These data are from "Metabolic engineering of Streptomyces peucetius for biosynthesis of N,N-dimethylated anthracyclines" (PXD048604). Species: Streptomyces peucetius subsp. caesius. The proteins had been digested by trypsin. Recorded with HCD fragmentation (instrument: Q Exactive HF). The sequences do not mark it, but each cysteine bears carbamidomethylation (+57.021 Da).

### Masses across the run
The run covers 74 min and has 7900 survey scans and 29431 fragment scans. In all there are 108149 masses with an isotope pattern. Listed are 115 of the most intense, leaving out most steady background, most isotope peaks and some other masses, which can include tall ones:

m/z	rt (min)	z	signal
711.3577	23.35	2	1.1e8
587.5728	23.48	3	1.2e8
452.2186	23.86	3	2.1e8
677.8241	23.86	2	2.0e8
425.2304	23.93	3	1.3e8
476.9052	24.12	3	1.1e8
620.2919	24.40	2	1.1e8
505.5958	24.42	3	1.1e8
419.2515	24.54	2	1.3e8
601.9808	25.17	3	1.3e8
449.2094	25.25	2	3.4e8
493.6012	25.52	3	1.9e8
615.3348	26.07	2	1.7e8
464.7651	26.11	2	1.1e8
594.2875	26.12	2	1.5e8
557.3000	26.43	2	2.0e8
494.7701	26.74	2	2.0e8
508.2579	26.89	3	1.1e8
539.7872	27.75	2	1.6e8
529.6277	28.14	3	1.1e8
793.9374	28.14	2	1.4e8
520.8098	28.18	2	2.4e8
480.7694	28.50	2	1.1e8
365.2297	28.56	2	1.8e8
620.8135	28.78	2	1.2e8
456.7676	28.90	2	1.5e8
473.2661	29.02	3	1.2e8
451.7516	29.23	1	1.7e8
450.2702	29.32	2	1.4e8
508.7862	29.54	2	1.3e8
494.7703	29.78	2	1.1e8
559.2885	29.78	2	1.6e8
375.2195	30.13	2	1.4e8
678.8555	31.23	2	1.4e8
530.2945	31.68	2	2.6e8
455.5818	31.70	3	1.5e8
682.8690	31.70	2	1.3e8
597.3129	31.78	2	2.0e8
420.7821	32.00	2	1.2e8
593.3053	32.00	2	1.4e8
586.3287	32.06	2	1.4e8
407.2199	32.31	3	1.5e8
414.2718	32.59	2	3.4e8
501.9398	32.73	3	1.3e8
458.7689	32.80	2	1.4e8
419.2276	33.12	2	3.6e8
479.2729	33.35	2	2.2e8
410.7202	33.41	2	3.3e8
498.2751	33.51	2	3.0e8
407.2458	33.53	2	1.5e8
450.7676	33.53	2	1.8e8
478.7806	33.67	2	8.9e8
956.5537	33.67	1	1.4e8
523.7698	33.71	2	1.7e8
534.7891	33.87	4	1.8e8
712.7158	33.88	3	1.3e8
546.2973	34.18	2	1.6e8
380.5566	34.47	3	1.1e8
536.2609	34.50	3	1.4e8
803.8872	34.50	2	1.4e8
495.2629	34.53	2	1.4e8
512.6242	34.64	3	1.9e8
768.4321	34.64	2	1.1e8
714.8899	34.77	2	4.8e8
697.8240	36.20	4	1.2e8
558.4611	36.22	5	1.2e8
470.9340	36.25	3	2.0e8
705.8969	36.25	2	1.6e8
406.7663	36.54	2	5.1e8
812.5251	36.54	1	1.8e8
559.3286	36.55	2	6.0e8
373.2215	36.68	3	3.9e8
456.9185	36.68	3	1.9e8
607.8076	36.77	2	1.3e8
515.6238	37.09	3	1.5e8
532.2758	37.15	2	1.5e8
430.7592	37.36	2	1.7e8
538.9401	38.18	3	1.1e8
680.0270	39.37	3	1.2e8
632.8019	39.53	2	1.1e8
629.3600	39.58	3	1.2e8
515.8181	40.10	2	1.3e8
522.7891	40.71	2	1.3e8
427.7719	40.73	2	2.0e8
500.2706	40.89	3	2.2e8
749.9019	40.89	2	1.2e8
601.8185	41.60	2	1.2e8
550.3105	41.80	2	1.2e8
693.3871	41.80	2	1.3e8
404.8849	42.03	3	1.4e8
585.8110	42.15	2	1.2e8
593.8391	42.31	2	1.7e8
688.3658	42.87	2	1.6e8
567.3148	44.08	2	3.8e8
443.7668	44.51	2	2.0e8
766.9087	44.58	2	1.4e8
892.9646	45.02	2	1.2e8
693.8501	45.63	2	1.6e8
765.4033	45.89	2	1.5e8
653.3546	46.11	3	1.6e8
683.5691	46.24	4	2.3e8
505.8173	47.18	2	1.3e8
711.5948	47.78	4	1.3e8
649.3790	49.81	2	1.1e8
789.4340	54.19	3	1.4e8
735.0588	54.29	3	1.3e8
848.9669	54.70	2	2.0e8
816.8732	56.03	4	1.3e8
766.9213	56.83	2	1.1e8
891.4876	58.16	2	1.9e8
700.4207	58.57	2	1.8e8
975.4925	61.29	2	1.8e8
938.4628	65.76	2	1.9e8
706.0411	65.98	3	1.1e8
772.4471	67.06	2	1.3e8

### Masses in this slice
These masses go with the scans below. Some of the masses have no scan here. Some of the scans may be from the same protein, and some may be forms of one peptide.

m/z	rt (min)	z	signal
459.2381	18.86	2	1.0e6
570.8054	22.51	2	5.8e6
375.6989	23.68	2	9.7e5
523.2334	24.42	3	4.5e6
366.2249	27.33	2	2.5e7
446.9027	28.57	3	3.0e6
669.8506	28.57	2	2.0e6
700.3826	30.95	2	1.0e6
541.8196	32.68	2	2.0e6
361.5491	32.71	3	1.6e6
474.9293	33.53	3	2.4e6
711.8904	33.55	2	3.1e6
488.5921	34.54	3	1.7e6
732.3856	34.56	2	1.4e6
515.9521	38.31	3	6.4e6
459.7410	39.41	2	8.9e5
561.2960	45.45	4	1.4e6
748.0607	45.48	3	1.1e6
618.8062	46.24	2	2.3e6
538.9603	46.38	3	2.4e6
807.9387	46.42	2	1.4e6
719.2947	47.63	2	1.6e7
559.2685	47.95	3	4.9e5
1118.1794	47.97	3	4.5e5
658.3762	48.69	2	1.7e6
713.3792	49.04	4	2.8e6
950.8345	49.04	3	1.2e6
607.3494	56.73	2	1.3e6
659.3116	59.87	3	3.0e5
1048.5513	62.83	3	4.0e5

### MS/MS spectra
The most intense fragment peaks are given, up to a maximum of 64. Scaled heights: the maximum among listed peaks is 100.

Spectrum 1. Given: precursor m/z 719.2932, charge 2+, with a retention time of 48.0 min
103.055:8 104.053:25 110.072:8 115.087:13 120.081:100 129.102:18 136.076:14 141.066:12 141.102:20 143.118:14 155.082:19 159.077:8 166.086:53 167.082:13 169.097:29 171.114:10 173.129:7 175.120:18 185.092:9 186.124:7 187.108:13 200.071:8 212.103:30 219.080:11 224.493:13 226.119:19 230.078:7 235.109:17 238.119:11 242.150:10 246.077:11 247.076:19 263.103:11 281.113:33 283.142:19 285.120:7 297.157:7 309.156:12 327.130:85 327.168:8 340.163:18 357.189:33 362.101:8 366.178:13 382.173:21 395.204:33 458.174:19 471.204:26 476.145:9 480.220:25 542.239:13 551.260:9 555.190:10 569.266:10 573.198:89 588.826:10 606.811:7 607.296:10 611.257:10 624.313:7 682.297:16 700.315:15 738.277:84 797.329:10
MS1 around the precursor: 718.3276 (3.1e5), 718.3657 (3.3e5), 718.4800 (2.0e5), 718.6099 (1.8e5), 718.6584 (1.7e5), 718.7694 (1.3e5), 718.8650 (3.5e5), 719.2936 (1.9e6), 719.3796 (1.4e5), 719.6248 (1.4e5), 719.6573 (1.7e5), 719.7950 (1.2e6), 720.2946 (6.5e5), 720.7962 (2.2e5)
Peak annotations:
166.09	y(1)
281.11	y(2)
738.28	y(7)
159.08	b(2)
327.17	b(4)
569.27	b(8)
700.32	b(9)
263.10	y(2)-H2O
141.07	b(2)-H2O
212.10	b(3)-H2O
309.16	b(4)-H2O
551.26	b(8)-H2O
682.30	b(9)-H2O
226.12	internal PAG
230.08	internal GGD
283.14	internal PAGG
297.16	internal APAG
327.13	internal PGGD
340.16	internal PAGGG
362.10	internal DMD
458.17	internal PGGDM
471.20	internal PAGGGM
573.20	internal PGGDMD
104.05	Imm-M
120.08	Imm-F
Putative peptide: ASAPAGGGMPGGDMDF, strong

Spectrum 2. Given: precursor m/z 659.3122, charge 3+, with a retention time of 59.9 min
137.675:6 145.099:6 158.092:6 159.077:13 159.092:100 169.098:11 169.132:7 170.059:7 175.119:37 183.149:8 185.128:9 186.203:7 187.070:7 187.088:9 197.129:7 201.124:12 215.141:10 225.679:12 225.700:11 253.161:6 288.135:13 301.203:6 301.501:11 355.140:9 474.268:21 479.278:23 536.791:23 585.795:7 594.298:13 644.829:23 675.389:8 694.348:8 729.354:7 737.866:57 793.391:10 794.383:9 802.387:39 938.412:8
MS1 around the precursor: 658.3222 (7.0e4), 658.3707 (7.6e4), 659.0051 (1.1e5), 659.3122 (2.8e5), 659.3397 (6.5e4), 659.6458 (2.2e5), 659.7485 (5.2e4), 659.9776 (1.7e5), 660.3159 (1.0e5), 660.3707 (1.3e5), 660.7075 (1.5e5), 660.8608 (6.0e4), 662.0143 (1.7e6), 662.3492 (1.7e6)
Peak annotations:
175.12	y(1)
474.27	y(4)
479.28	y(8)^2
536.79	y(9)^2
594.30	y(10)^2
644.83	y(11)^2
737.87	y(12)^2
802.39	y(13)^2
187.07	b(2)
158.09	y(1)-NH3
585.80	y(10)-NH3^2
729.35	y(12)-NH3^2
793.39	y(13)-H2O^2
355.14	b(3)-H2O
159.08	a(2)
288.14	internal WT
159.09	Imm-W
Putative peptide: ADWEWTDDVLRDAVER, very strong

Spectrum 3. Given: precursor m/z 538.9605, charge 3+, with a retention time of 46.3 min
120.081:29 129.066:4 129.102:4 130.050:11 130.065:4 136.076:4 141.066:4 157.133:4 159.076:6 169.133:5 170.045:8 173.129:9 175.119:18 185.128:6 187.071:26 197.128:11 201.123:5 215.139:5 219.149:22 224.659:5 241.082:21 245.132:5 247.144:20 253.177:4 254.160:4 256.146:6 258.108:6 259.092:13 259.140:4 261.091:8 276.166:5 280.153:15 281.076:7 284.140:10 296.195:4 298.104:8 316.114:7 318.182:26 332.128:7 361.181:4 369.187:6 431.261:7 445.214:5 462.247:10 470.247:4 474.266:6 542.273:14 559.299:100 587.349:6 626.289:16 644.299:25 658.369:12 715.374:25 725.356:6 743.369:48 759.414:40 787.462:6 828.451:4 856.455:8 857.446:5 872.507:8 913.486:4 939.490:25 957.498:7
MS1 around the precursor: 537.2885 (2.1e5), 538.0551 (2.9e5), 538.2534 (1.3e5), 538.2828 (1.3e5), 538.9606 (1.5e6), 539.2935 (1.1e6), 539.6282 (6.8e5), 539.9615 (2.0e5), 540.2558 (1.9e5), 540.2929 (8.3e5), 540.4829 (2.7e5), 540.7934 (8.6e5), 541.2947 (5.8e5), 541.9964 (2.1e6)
Peak annotations:
175.12	y(1)
276.17	y(2)
462.25	y(3)
559.30	y(4)
280.15	y(4)^2
658.37	y(5)
759.41	y(6)
872.51	y(7)
254.16	b(2)
369.19	b(3)
644.30	b(6)
743.37	b(7)
856.46	b(8)
957.50	b(9)
259.14	y(2)-NH3
445.21	y(3)-NH3
542.27	y(4)-NH3
626.29	b(6)-H2O
725.36	b(7)-H2O
939.49	b(9)-H2O
470.25	b(9)-H2O^2
715.37	a(7)
169.13	internal VP-CO
173.13	internal TV-CO
197.13	internal VP
201.12	internal TV
215.14	internal IT
256.15	internal PW-CO
284.14	internal PW
Putative peptide: RPDSTSVITVPWTR, very strong

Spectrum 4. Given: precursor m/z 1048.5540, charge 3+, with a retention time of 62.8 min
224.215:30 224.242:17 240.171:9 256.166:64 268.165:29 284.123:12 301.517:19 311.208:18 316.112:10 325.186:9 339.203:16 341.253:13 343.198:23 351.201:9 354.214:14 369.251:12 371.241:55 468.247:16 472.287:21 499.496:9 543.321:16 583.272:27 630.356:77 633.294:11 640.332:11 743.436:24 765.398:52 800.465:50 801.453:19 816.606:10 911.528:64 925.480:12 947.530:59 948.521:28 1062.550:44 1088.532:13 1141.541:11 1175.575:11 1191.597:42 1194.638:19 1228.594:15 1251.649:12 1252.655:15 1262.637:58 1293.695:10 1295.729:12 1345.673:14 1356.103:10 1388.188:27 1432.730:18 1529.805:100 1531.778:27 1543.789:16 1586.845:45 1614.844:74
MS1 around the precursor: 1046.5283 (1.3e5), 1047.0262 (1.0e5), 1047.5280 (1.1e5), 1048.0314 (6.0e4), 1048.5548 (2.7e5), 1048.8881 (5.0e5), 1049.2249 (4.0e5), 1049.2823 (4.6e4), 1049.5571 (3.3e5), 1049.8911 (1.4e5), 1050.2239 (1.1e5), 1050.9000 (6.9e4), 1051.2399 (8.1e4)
Peak annotations:
371.24	y(3)
472.29	y(4)
543.32	y(5)
630.36	y(6)
743.44	y(7)
800.47	y(8)
947.53	y(9)
1062.55	y(10)
1191.60	y(11)
1262.64	y(12)
1432.73	y(14)
1529.81	y(15)
765.40	y(15)^2
1251.65	y(24)^2
1388.19	y(27)^2
256.17	b(3)
369.25	b(4)
911.53	b(9)
1194.64	b(12)
1293.70	b(13)
1543.79	b(15)
1614.84	b(16)
354.21	y(3)-NH3
341.25	a(4)
1586.85	a(16)
268.17	internal PGL
284.12	internal PGE
316.11	internal AED
339.20	internal APGL
468.25	internal PGLAE
583.27	internal PGLAED
Putative peptide: AALISGELRPGEVYSAPGLAEDFGISATPVR, very strong
From: GntR family transcriptional regulator (OGH68_35120, A0ABY6IHF7)

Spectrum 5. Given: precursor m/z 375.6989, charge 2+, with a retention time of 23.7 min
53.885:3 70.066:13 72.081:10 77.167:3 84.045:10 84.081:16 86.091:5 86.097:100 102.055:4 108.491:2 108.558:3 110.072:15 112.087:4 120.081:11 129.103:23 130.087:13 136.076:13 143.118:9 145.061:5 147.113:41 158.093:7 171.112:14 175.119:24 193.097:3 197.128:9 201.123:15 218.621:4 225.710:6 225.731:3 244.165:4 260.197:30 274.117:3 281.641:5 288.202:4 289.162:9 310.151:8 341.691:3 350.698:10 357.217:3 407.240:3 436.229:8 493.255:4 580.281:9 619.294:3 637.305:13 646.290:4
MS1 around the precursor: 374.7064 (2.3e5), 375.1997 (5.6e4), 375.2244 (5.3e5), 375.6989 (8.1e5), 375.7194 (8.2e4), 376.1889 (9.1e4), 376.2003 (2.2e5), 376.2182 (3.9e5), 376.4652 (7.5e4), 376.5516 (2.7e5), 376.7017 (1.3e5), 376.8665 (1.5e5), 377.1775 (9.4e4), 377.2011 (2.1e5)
Peak annotations:
175.12	y(1)
289.16	y(3)
436.23	y(4)
218.62	y(4)^2
493.26	y(5)
580.28	y(6)
637.31	y(7)
171.11	b(2)
158.09	y(1)-NH3
281.64	y(6)-H2O^2
619.29	y(7)-H2O
310.15	y(7)-H2O^2
143.12	a(2)
145.06	internal GS
86.10	Imm-L/I
112.09	Imm-R-NH3
120.08	Imm-F
Putative peptide: LGSGFGGR, very strong
From: Trk system potassium uptake protein TrkA (OGH68_28050, A0ABY6ID54)

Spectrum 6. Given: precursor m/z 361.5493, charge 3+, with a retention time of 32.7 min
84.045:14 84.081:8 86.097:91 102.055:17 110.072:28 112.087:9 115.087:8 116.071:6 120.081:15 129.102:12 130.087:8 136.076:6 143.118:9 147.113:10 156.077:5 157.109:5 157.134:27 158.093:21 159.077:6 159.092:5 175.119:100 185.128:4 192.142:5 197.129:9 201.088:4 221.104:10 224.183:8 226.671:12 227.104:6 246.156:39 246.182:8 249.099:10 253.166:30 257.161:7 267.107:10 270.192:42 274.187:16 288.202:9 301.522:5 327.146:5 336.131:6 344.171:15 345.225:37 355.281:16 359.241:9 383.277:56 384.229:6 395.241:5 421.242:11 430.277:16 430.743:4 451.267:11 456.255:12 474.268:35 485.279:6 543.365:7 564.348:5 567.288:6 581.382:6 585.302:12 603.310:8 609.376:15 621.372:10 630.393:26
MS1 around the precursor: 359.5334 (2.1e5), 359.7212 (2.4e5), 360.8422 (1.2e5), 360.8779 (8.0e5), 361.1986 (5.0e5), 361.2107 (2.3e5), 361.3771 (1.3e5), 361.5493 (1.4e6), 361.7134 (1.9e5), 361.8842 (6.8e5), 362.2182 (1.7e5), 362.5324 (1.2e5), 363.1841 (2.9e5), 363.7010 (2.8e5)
Peak annotations:
175.12	y(1)
274.19	y(2)
345.23	y(3)
474.27	y(4)
603.31	y(5)
485.28	y(8)^2
270.19	b(2)
383.28	b(3)
192.14	b(3)^2
609.38	b(5)
157.11	y(1)-H2O
158.09	y(1)-NH3
257.16	y(2)-NH3
456.26	y(4)-H2O
585.30	y(5)-H2O
253.17	b(2)-NH3
355.28	a(3)
581.38	a(5)
201.09	internal EA
227.10	internal PE
84.05	Imm-E-H2O
86.10	Imm-L/I
102.06	Imm-E
112.09	Imm-R-NH3
Putative peptide: LRLPEEAVR, very strong
From: Redoxin domain-containing protein (OGH68_19025, A0ABY6I928)

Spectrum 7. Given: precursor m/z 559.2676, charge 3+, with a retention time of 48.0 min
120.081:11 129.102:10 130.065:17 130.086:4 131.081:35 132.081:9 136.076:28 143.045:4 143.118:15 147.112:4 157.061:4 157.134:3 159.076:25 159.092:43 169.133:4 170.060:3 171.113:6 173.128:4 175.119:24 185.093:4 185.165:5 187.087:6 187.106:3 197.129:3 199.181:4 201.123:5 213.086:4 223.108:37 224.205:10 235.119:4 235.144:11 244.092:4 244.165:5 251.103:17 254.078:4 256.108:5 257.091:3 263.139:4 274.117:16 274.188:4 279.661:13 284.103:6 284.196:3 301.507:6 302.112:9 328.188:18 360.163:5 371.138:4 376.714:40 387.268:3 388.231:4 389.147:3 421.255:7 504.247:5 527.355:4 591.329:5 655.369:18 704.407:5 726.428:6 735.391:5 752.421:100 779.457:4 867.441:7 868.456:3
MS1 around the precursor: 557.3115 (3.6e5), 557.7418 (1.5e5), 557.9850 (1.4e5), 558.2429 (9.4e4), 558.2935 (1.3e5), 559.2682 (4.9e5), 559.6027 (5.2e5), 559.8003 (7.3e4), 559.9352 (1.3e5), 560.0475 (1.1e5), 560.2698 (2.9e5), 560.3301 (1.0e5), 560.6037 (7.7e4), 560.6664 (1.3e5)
Peak annotations:
175.12	y(1)
274.19	y(2)
421.26	y(3)
279.66	y(4)^2
655.37	y(5)
328.19	y(5)^2
752.42	y(6)
376.71	y(6)^2
867.44	y(7)
159.08	b(2)
735.39	y(6)-NH3
131.08	a(2)
185.09	internal DP-CO
213.09	internal DP
223.11	internal SY-CO
235.12	internal PH
235.14	internal YV-CO
251.10	internal SY
256.11	internal WS-H2O
263.14	internal YV
274.12	internal WS
302.11	internal DW
371.14	internal DWS-H2O
389.15	internal DWS
120.08	Imm-F
136.08	Imm-Y
159.09	Imm-W
Putative peptide: SADWSYVDPPHFVR, very strong

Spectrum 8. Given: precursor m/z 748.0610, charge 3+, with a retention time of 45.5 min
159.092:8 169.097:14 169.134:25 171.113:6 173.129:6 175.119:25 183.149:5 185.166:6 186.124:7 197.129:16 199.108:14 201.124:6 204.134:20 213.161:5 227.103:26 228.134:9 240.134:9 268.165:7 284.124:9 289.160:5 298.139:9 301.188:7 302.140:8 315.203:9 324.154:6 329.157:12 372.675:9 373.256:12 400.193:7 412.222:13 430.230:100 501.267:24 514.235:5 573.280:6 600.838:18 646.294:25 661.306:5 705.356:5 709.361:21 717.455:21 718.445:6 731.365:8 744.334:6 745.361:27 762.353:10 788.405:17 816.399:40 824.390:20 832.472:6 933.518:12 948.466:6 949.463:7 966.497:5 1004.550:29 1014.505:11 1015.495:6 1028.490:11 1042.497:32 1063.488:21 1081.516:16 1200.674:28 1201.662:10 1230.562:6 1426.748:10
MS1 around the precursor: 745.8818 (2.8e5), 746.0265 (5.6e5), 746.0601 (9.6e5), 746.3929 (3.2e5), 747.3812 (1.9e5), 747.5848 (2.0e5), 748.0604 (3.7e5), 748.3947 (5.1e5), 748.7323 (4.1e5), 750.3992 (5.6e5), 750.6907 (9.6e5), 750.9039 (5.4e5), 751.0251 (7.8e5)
Peak annotations:
204.13	y(2)
301.19	y(3)
832.47	y(7)
933.52	y(8)
1004.55	y(9)
1200.67	y(11)
600.84	y(11)^2
329.16	b(3)
646.29	b(6)
745.36	b(7)
816.40	b(8)
1042.50	b(10)
186.12	y(2)-H2O
400.19	b(8)-NH3^2
788.41	a(8)
1014.51	a(10)
268.17	internal VAP
298.14	internal APE
324.15	internal PEP
Putative peptide: RGDGPYVAPEPVATDLRFPGK, very strong
From: Redoxin domain-containing protein (OGH68_19025, A0ABY6I928)

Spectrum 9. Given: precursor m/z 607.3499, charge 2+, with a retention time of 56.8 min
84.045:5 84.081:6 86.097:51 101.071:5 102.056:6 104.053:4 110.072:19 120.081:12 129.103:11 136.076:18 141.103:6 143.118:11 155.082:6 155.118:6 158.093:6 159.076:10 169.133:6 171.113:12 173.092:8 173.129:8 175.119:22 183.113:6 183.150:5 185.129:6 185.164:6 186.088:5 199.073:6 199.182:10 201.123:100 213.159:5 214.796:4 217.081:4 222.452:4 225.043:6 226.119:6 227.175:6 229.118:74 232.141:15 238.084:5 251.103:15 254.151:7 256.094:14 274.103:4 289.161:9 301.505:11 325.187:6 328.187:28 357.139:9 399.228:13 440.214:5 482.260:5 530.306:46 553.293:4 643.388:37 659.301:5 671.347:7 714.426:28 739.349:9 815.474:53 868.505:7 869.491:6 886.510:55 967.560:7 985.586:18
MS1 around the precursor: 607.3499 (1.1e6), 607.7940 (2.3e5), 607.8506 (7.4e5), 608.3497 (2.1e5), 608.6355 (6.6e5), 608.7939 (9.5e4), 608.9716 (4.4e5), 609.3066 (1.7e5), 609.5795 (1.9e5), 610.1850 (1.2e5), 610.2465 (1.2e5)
Peak annotations: nothing assigned
Putative peptide: none found

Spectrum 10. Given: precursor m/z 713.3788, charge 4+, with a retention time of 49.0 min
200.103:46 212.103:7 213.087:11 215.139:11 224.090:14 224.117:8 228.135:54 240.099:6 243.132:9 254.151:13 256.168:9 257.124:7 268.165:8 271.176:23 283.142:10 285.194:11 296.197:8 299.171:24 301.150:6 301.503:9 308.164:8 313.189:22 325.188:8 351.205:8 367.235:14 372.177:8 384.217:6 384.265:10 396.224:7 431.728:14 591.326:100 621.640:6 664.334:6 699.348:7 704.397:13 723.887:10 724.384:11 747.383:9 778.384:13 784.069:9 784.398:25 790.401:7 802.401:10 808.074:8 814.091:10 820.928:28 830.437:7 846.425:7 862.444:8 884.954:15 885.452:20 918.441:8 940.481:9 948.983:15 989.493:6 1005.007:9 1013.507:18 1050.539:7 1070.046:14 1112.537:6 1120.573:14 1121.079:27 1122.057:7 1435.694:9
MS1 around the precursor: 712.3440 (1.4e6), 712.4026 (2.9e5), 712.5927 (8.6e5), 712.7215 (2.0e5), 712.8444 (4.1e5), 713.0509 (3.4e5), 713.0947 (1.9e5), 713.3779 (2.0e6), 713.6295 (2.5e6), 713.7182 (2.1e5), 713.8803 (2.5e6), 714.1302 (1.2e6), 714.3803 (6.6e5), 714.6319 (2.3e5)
Peak annotations:
591.33	y(5)
862.44	y(7)
431.73	y(7)^2
723.89	y(13)^2
820.93	y(15)^2
884.95	y(16)^2
948.98	y(17)^2
1013.51	y(18)^2
1070.05	y(19)^2
1120.57	y(20)^2
747.38	y(20)^3
228.14	b(3)
299.17	b(4)
940.48	y(17)-NH3^2
271.18	a(4)
200.10	internal GAA
256.17	internal AAL
283.14	internal AQT-H2O
301.15	internal AQT
313.19	internal LAQ
724.38	y(13)^2 M+1
885.45	y(16)^2 M+1
1121.08	y(20)^2 M+1
Putative peptide: VGAALAQTLEQQGHTVAVVDRDPTAFR, strong
From: Trk system potassium uptake protein TrkA (OGH68_28050, A0ABY6ID54)

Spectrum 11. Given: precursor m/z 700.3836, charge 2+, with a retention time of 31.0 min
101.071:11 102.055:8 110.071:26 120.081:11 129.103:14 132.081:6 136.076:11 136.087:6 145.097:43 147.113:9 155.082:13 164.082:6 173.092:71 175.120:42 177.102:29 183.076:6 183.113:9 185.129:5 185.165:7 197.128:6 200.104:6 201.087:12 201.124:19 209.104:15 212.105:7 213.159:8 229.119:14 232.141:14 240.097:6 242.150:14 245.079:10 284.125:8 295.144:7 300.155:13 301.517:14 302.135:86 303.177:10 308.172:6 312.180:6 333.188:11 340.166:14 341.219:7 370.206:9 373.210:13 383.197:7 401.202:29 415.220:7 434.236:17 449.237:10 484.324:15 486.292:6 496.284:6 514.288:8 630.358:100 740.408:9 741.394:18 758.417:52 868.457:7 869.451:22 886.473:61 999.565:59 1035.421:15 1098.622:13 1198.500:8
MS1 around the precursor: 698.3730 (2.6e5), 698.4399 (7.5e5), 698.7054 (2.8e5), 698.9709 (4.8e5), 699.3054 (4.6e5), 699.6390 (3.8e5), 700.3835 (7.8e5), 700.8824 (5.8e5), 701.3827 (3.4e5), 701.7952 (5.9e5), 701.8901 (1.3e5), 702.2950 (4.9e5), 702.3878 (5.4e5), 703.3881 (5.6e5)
Peak annotations:
175.12	y(1)
232.14	y(2)
333.19	y(3)
434.24	y(4)
630.36	y(6)
758.42	y(7)
886.47	y(8)
999.57	y(9)
1098.62	y(10)
173.09	b(2)
302.14	b(3)
401.20	b(4)
514.29	b(5)
740.41	y(7)-H2O
741.39	y(7)-NH3
868.46	y(8)-H2O
869.45	y(8)-NH3
155.08	b(2)-H2O
284.13	b(3)-H2O
383.20	b(4)-H2O
145.10	a(2)
373.21	a(4)
486.29	a(5)
183.08	internal AE-H2O
183.11	internal VT-H2O
185.17	internal VL-CO
197.13	internal PV
201.09	internal AE
201.12	internal VT
213.16	internal VL
229.12	internal EV
242.15	internal LQ
300.16	internal AEV
341.22	internal VLQ
101.07	Imm-Q
102.06	Imm-E
Putative peptide: TAEVLQQPVTTGR, very strong

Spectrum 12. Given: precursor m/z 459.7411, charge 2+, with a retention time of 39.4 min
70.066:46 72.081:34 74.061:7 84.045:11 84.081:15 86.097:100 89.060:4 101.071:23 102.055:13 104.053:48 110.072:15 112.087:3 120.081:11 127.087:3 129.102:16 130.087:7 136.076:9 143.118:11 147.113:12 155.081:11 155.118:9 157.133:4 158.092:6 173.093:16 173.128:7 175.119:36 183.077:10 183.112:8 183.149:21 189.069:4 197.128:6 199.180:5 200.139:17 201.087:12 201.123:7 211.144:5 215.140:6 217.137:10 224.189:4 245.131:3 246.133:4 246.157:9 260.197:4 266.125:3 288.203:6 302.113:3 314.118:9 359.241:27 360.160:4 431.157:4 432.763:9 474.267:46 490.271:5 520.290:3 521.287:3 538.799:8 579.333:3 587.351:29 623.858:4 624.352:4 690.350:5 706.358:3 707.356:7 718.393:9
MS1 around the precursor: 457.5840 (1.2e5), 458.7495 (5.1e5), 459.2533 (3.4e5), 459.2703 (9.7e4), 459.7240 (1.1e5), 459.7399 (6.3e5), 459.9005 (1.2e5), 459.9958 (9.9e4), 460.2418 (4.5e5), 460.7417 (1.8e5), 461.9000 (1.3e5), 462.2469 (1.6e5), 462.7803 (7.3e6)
Peak annotations:
175.12	y(1)
246.16	y(2)
359.24	y(3)
474.27	y(4)
587.35	y(5)
718.39	y(6)
201.09	b(2)
158.09	y(1)-NH3
183.08	b(2)-H2O
314.12	b(3)-H2O
102.06	a(1)
173.09	a(2)
217.14	internal ML-CO
245.13	internal ML
360.16	internal MLD
84.05	Imm-E-H2O
86.10	Imm-L/I
104.05	Imm-M
112.09	Imm-R-NH3
Putative peptide: EAMLDLAR, very strong
From: GntR family transcriptional regulator (OGH68_35120, A0ABY6IHF7)

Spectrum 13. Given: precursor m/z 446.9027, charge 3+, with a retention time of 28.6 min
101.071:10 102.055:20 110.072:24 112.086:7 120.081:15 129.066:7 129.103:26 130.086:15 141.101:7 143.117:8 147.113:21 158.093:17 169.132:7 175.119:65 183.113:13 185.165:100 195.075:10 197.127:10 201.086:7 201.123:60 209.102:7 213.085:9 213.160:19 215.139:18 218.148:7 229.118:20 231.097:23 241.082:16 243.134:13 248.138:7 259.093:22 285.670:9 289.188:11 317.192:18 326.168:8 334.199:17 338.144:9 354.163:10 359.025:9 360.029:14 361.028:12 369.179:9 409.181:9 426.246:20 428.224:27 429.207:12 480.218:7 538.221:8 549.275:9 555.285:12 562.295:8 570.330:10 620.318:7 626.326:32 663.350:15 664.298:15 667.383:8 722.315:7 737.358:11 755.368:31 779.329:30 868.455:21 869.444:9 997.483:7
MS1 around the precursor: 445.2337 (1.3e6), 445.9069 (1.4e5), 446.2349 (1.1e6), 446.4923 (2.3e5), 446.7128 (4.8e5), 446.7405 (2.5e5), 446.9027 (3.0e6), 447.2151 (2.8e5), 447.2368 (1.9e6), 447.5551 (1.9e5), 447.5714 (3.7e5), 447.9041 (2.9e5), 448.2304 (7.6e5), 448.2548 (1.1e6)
Peak annotations:
147.11	y(1)
218.15	y(2)
289.19	y(3)
426.25	y(4)
555.29	y(5)
626.33	y(6)
755.37	y(7)
868.46	y(8)
213.16	b(2)
129.10	y(1)-H2O
130.09	y(1)-NH3
201.12	y(2)-NH3
737.36	y(7)-H2O
369.18	y(7)-H2O^2
185.17	a(2)
338.14	internal AEH
409.18	internal AEHA
102.06	Imm-E
110.07	Imm-H
Putative peptide: LVEELEAEHAAK, very strong
From: Redoxin domain-containing protein (OGH68_19025, A0ABY6I928)

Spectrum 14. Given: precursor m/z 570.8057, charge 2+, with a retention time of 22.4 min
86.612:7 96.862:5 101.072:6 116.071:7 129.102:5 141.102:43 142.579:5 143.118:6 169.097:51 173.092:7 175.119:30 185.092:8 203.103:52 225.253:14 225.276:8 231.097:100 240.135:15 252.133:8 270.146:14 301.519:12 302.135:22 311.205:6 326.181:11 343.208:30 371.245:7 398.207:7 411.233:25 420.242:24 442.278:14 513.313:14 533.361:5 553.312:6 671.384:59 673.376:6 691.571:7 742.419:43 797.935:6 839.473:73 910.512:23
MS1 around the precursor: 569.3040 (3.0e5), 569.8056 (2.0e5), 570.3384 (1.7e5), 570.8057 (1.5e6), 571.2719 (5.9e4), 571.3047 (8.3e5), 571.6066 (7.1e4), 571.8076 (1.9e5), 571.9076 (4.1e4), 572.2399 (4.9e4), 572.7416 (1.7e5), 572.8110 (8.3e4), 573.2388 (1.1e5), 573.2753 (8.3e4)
Peak annotations:
175.12	y(1)
343.21	y(3)
442.28	y(4)
513.31	y(5)
671.38	y(7)
742.42	y(8)
839.47	y(9)
420.24	y(9)^2
910.51	y(10)
231.10	b(2)
302.14	b(3)
326.18	y(3)-NH3
553.31	y(6)-NH3
411.23	y(9)-H2O^2
203.10	a(2)
141.10	internal AP-CO
169.10	internal AP
173.09	internal AT
240.14	internal APA
252.13	internal PAT-H2O
270.15	internal PAT
398.21	internal PATGA
Putative peptide: TEAPATGAVPAR, very strong

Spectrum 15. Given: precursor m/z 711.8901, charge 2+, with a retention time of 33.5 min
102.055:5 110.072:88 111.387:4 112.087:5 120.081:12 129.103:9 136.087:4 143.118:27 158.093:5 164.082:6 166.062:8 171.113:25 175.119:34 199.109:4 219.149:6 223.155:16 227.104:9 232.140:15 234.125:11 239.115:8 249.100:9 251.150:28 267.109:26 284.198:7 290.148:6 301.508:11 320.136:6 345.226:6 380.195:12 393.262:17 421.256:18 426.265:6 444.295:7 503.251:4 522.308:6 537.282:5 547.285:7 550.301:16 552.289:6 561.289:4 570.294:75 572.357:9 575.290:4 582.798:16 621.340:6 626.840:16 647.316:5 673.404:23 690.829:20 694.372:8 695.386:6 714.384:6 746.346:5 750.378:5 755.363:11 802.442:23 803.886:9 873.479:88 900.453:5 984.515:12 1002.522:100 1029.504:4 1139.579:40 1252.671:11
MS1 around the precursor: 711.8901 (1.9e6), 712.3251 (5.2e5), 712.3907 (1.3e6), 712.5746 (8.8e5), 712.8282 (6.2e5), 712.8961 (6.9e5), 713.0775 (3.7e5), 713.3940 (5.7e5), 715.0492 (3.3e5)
Peak annotations:
175.12	y(1)
232.14	y(2)
345.23	y(3)
444.30	y(4)
572.36	y(5)
673.40	y(6)
802.44	y(7)
873.48	y(8)
1002.52	y(9)
1139.58	y(10)
570.29	y(10)^2
1252.67	y(11)
626.84	y(11)^2
171.11	b(2)
284.20	b(3)
421.26	b(4)
550.30	b(5)
621.34	b(6)
750.38	b(7)
158.09	y(1)-NH3
984.52	y(9)-H2O
561.29	y(10)-H2O^2
143.12	a(2)
393.26	a(4)
522.31	a(5)
223.16	internal LH-CO
239.12	internal HE-CO
249.10	internal HE-H2O
251.15	internal LH
267.11	internal HE
380.20	internal LHE
102.06	Imm-E
110.07	Imm-H
112.09	Imm-R-NH3
Putative peptide: AVLHEAETQVLGR, very strong

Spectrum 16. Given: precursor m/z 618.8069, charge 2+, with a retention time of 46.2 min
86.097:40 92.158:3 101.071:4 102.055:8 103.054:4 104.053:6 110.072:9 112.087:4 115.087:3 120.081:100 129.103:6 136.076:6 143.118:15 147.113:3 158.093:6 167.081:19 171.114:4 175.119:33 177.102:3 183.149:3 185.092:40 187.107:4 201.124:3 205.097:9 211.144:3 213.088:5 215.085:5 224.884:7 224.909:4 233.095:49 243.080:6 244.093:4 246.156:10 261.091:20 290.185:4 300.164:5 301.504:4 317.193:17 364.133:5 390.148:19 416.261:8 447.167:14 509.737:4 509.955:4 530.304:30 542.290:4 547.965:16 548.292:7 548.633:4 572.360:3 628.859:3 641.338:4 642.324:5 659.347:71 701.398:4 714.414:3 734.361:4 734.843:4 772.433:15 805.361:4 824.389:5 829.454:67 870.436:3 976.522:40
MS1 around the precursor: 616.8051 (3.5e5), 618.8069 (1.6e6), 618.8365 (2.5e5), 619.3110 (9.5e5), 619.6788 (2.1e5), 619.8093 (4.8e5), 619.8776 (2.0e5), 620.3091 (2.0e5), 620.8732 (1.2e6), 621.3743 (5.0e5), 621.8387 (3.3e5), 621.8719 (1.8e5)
Peak annotations:
175.12	y(1)
246.16	y(2)
317.19	y(3)
416.26	y(4)
530.30	y(5)
659.35	y(6)
772.43	y(7)
829.45	y(8)
976.52	y(9)
261.09	b(2)
158.09	y(1)-NH3
300.16	y(3)-NH3
641.34	y(6)-H2O
642.32	y(6)-NH3
243.08	b(2)-H2O
390.15	b(3)-H2O
447.17	b(4)-H2O
102.06	a(1)
233.10	a(2)
143.12	internal GI-CO
171.11	internal GI
177.10	internal FG-CO
205.10	internal FG
244.09	internal EN
86.10	Imm-L/I
104.05	Imm-M
112.09	Imm-R-NH3
120.08	Imm-F
Putative peptide: EMFGIENVAAR, very strong
From: Trk system potassium uptake protein TrkA (OGH68_28050, A0ABY6ID54)

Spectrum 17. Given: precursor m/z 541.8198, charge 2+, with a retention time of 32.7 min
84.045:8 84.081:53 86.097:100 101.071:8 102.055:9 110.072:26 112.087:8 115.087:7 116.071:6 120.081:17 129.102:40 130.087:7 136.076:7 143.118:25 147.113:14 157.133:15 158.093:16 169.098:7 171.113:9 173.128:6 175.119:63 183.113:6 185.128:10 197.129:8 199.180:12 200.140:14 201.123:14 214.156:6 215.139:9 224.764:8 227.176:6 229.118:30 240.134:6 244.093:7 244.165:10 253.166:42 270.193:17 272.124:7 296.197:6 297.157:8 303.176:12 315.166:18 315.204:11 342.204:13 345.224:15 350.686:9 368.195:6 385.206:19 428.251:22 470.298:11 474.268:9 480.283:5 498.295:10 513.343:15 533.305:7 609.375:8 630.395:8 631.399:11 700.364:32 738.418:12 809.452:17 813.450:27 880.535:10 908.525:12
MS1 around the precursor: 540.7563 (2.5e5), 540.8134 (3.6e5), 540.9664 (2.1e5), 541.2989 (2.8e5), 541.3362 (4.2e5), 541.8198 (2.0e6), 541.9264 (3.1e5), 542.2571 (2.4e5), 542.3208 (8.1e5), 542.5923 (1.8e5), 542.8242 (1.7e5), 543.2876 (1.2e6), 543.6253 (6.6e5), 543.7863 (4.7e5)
Same neutral mass as scan 6, in a different charge state and at about the same time. The peaks in common include that scan's b(2), b(5), y(1), y(3) and y(4).
Peak annotations:
175.12	y(1)
345.22	y(3)
474.27	y(4)
700.36	y(6)
350.69	y(6)^2
813.45	y(7)
270.19	b(2)
609.38	b(5)
738.42	b(6)
809.45	b(7)
908.53	b(8)
158.09	y(1)-NH3
253.17	b(2)-NH3
533.31	precursor-NH3^2
84.05	Imm-E-H2O
86.10	Imm-L/I
102.06	Imm-E
112.09	Imm-R-NH3
Putative peptide: LRLPEEAVR, very strong
From: Redoxin domain-containing protein (OGH68_19025, A0ABY6I928)

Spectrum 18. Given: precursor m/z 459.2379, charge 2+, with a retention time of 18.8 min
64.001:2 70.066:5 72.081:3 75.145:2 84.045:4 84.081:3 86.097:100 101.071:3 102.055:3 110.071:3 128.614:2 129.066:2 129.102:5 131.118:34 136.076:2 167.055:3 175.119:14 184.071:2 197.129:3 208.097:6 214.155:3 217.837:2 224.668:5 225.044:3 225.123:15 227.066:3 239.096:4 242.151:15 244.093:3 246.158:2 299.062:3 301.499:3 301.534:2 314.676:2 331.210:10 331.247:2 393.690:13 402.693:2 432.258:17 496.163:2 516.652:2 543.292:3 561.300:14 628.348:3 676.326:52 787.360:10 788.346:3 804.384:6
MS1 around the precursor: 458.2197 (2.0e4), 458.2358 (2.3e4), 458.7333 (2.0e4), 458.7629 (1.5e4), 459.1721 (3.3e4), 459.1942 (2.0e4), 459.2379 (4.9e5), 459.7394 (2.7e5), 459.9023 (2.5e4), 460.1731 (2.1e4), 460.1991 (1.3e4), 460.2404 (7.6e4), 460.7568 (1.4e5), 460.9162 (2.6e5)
Peak annotations:
175.12	y(1)
331.21	y(3)
432.26	y(4)
561.30	y(5)
676.33	y(6)
804.38	y(7)
402.69	y(7)^2
242.15	b(2)
543.29	y(5)-H2O
787.36	y(7)-NH3
393.69	y(7)-H2O^2
225.12	b(2)-NH3
214.16	a(2)
244.09	internal QD
72.08	Imm-V
84.05	Imm-E-H2O
86.10	Imm-L/I
101.07	Imm-Q
102.06	Imm-E
Putative peptide: LQDETGVR, very strong
From: Trk system potassium uptake protein TrkA (OGH68_28050, A0ABY6ID54)

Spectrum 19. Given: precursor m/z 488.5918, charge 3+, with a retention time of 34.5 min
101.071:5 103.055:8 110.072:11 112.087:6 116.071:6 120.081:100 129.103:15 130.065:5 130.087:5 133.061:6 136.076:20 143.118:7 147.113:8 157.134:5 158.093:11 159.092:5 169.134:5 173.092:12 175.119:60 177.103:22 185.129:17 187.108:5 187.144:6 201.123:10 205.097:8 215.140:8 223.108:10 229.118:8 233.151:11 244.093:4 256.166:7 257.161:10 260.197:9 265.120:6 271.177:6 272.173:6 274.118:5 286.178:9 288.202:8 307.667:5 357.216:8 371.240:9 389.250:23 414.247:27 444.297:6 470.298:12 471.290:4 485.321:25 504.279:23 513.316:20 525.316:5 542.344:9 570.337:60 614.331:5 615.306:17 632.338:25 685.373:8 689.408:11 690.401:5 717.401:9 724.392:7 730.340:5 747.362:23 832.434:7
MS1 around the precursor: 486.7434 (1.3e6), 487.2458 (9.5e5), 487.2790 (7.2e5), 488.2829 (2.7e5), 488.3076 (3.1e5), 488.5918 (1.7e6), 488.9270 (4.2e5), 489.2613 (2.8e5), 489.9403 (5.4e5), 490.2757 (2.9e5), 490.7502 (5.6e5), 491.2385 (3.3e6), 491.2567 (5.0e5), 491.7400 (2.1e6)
Peak annotations:
175.12	y(1)
288.20	y(2)
389.25	y(3)
504.28	y(4)
632.34	y(5)
747.36	y(6)
414.25	b(4)
513.32	b(5)
257.16	b(5)^2
570.34	b(6)
717.40	b(7)
832.43	b(8)
158.09	y(1)-NH3
271.18	y(2)-NH3
371.24	y(3)-H2O
614.33	y(5)-H2O
615.31	y(5)-NH3
307.67	y(5)-H2O^2
730.34	y(6)-NH3
120.08	b(2)-NH3^2
485.32	a(5)
542.34	a(6)
689.41	a(7)
177.10	internal GF-CO
187.14	internal TL-CO
201.12	internal VT
205.10	internal GF
215.14	internal TL
244.09	internal DQ
357.22	internal VTGV
101.07	Imm-Q
112.09	Imm-R-NH3
Putative peptide: RVTGVGFDQDTLR, very strong
From: Trk system potassium uptake protein TrkA (OGH68_28050, A0ABY6ID54)

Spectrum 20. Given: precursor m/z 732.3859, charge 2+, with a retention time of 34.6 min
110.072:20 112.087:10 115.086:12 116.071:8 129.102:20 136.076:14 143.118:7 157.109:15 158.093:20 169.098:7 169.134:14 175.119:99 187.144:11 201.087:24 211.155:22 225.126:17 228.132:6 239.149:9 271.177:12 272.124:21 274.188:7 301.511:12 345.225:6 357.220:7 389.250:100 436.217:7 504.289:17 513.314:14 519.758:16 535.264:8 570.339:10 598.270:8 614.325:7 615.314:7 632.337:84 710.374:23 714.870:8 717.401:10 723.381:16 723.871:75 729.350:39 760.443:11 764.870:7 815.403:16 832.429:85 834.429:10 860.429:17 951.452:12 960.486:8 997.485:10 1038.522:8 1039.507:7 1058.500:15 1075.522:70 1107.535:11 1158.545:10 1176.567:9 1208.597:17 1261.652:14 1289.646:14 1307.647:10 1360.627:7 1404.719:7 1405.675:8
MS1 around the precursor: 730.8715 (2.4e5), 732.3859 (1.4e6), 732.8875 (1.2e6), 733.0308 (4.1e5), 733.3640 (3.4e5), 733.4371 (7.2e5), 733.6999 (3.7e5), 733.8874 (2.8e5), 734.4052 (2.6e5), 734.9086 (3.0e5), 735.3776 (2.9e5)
The same neutral mass as scan 19, in a different charge state and at about the same time. The peaks in common include scan 19's b(5), b(6), b(7), b(8), y(1), y(3) and y(5).
Peak annotations:
175.12	y(1)
389.25	y(3)
632.34	y(5)
951.45	y(8)
1107.54	y(10)
1208.60	y(11)
1307.65	y(12)
357.22	b(3)
513.31	b(5)
570.34	b(6)
717.40	b(7)
832.43	b(8)
960.49	b(9)
1075.52	b(10)
1176.57	b(11)
1289.65	b(12)
157.11	y(1)-H2O
158.09	y(1)-NH3
271.18	y(2)-NH3
614.33	y(5)-H2O
615.31	y(5)-NH3
729.35	y(6)-H2O
239.15	b(2)-NH3
815.40	b(8)-NH3
1058.50	b(10)-NH3
1158.55	b(11)-H2O
1261.65	a(12)
723.38	precursor-H2O^2
723.87	precursor-NH3^2
112.09	Imm-R-NH3
Putative peptide: RVTGVGFDQDTLR, very strong
From: Trk system potassium uptake protein TrkA (OGH68_28050, A0ABY6ID54)

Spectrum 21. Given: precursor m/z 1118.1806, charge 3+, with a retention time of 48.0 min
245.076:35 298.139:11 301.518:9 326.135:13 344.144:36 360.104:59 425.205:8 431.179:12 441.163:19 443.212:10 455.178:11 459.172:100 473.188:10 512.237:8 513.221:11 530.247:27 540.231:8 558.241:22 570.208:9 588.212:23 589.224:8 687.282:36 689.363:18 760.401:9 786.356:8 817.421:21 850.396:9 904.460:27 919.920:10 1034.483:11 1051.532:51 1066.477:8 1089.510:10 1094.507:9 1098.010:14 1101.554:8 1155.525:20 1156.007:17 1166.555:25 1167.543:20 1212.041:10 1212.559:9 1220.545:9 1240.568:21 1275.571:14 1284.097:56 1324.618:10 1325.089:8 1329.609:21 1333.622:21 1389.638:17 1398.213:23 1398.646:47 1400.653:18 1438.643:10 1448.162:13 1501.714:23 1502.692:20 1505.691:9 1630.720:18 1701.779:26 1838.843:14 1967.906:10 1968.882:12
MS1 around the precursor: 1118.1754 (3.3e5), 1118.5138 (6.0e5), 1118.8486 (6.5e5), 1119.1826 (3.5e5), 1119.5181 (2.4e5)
Peak annotations:
689.36	y(8)
760.40	y(9)
817.42	y(10)
904.46	y(11)
1051.53	y(12)
1166.56	y(13)
1329.61	y(14)
1400.65	y(15)
1501.71	y(16)
1630.72	y(17)
1701.78	y(18)
1838.84	y(19)
919.92	y(19)^2
1967.91	y(20)
1098.01	y(22)^2
1155.53	y(23)^2
1212.04	y(24)^2
1240.57	y(25)^2
1284.10	y(26)^2
1333.62	y(27)^2
344.14	b(3)
459.17	b(4)
558.24	b(5)
687.28	b(6)
786.36	b(7)
1034.48	y(12)-NH3
1089.51	y(22)-NH3^2
1275.57	y(26)-NH3^2
1324.62	y(27)-H2O^2
1325.09	y(27)-NH3^2
1389.64	y(28)-NH3^2
326.14	b(3)-H2O
441.16	b(4)-H2O
540.23	b(5)-H2O
431.18	a(4)
530.25	a(5)
245.08	internal DE
360.10	internal DED
443.21	internal DVEV
473.19	internal EDVE
Putative peptide: VDEDVEVSGIDQVEHAETAYDFSGAGGGAGSRK, very strong
From: Ammonium transporter (OGH68_26500, A0ABY6IFH4)

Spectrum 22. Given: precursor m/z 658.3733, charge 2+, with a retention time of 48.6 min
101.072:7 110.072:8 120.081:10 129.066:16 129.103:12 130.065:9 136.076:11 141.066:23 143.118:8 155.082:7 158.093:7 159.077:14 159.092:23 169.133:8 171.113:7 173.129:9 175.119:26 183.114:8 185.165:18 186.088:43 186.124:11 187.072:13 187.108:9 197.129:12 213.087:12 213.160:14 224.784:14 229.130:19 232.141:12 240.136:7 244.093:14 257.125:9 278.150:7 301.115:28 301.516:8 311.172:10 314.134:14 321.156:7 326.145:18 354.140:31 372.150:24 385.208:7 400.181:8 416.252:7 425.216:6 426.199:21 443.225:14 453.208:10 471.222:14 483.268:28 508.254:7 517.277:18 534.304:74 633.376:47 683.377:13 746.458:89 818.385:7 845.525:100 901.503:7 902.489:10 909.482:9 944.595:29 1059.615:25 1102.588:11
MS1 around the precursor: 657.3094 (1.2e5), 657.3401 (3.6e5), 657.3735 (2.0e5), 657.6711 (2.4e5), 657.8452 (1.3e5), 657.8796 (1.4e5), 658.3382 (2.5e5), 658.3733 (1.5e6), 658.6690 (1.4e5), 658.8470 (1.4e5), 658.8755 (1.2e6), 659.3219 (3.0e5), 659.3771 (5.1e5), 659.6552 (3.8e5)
Peak annotations:
175.12	y(1)
534.30	y(4)
633.38	y(5)
746.46	y(6)
845.53	y(7)
944.60	y(8)
1059.62	y(9)
129.07	b(2)
186.09	b(3)
257.13	b(4)
372.15	b(5)
471.22	b(6)
683.38	b(8)
321.16	y(2)-NH3
517.28	y(4)-NH3
354.14	b(5)-H2O
453.21	b(6)-H2O
101.07	a(2)
158.09	a(3)
229.13	a(4)
443.23	a(6)
159.08	internal AD-CO
169.13	internal VP-CO
185.17	internal VL-CO
187.07	internal AD
197.13	internal VP
213.16	internal VL
244.09	internal GAD
301.12	internal GGAD
385.21	internal ADVV
136.08	Imm-Y
Putative peptide: AGGADVVLVPVYR, very strong

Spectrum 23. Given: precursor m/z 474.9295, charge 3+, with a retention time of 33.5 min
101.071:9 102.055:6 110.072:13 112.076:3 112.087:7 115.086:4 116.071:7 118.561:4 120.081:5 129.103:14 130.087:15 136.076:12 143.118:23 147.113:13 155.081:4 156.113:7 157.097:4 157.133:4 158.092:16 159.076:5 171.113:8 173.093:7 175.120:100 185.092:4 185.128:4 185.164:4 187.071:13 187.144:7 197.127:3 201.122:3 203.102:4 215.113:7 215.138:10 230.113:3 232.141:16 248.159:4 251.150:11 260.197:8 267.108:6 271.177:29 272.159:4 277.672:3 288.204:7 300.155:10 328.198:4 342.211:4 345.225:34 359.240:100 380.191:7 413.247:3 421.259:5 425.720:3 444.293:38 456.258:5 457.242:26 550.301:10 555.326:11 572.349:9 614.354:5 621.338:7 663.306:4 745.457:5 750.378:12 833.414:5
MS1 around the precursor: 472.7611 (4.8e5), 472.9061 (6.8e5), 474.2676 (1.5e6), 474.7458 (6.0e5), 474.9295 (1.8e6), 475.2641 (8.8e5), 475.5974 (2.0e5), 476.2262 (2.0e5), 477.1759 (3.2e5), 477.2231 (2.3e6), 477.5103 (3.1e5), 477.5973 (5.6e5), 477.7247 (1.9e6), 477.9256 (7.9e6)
Same neutral mass as scan 15, in a different charge state and at about the same time. The peaks in common include that scan's b(5), b(6), b(7), y(1), y(2), y(3), y(4) and y(5).
Peak annotations:
175.12	y(1)
232.14	y(2)
345.23	y(3)
444.29	y(4)
572.35	y(5)
171.11	b(2)
421.26	b(4)
550.30	b(5)
621.34	b(6)
750.38	b(7)
158.09	y(1)-NH3
215.11	y(2)-NH3
328.20	y(3)-NH3
555.33	y(5)-NH3
833.41	b(8)-H2O
143.12	a(2)
230.11	internal TQ
251.15	internal LH
267.11	internal HE
380.19	internal LHE
101.07	Imm-Q
102.06	Imm-E
110.07	Imm-H
112.09	Imm-R-NH3
Putative peptide: AVLHEAETQVLGR, very strong

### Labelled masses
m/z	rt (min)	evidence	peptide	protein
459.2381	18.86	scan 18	LQDETGVR	Trk system potassium uptake protein TrkA (A0ABY6ID54)
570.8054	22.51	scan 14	TEAPATGAVPAR	-
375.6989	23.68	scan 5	LGSGFGGR	Trk system potassium uptake protein TrkA (A0ABY6ID54)
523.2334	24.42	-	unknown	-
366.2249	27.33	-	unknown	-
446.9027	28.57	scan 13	LVEELEAEHAAK	Redoxin domain-containing protein (A0ABY6I928)
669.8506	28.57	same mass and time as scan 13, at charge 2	LVEELEAEHAAK	Redoxin domain-containing protein (A0ABY6I928)
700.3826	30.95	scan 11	TAEVLQQPVTTGR	-
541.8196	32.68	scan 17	LRLPEEAVR	Redoxin domain-containing protein (A0ABY6I928)
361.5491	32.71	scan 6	LRLPEEAVR	Redoxin domain-containing protein (A0ABY6I928)
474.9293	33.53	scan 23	AVLHEAETQVLGR	-
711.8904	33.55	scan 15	AVLHEAETQVLGR	-
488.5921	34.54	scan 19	RVTGVGFDQDTLR	Trk system potassium uptake protein TrkA (A0ABY6ID54)
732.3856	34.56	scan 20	RVTGVGFDQDTLR	Trk system potassium uptake protein TrkA (A0ABY6ID54)
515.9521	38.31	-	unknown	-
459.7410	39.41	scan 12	EAMLDLAR	GntR family transcriptional regulator (A0ABY6IHF7)
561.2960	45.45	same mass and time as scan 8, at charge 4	RGDGPYVAPEPVATDLRFPGK	Redoxin domain-containing protein (A0ABY6I928)
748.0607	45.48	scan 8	RGDGPYVAPEPVATDLRFPGK	Redoxin domain-containing protein (A0ABY6I928)
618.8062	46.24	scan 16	EMFGIENVAAR	Trk system potassium uptake protein TrkA (A0ABY6ID54)
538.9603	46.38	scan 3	RPDSTSVITVPWTR	-
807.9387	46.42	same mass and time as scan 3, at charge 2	RPDSTSVITVPWTR	-
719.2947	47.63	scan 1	ASAPAGGGMPGGDMDF	-
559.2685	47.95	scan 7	SADWSYVDPPHFVR	-
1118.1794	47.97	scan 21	VDEDVEVSGIDQVEHAETAYDFSGAGGGAGSRK	Ammonium transporter (A0ABY6IFH4)
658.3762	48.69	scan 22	AGGADVVLVPVYR	-
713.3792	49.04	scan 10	VGAALAQTLEQQGHTVAVVDRDPTAFR	Trk system potassium uptake protein TrkA (A0ABY6ID54)
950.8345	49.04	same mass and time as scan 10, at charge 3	VGAALAQTLEQQGHTVAVVDRDPTAFR	Trk system potassium uptake protein TrkA (A0ABY6ID54)
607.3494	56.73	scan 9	unknown	-
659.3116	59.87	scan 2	ADWEWTDDVLRDAVER	-
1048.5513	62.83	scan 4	AALISGELRPGEVYSAPGLAEDFGISATPVR	GntR family transcriptional regulator (A0ABY6IHF7)

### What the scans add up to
- Scans 4 and 12: 2 peptides of GntR family transcriptional regulator (OGH68_35120, A0ABY6IHF7). These scans cover residues 26-64 of its 241 residues.
- Scans 5, 10, 16, 18, 19 and 20: 5 peptides of Trk system potassium uptake protein TrkA (OGH68_28050, A0ABY6ID54). These scans cover residues 11-37, 39-59, 88-98 and 165-172 of its 222 residues.
- Scans 6, 8, 13 and 17: 3 peptides of Redoxin domain-containing protein (OGH68_19025, A0ABY6I928). These scans cover residues 143-154, 159-179 and 452-460 of its 591 residues.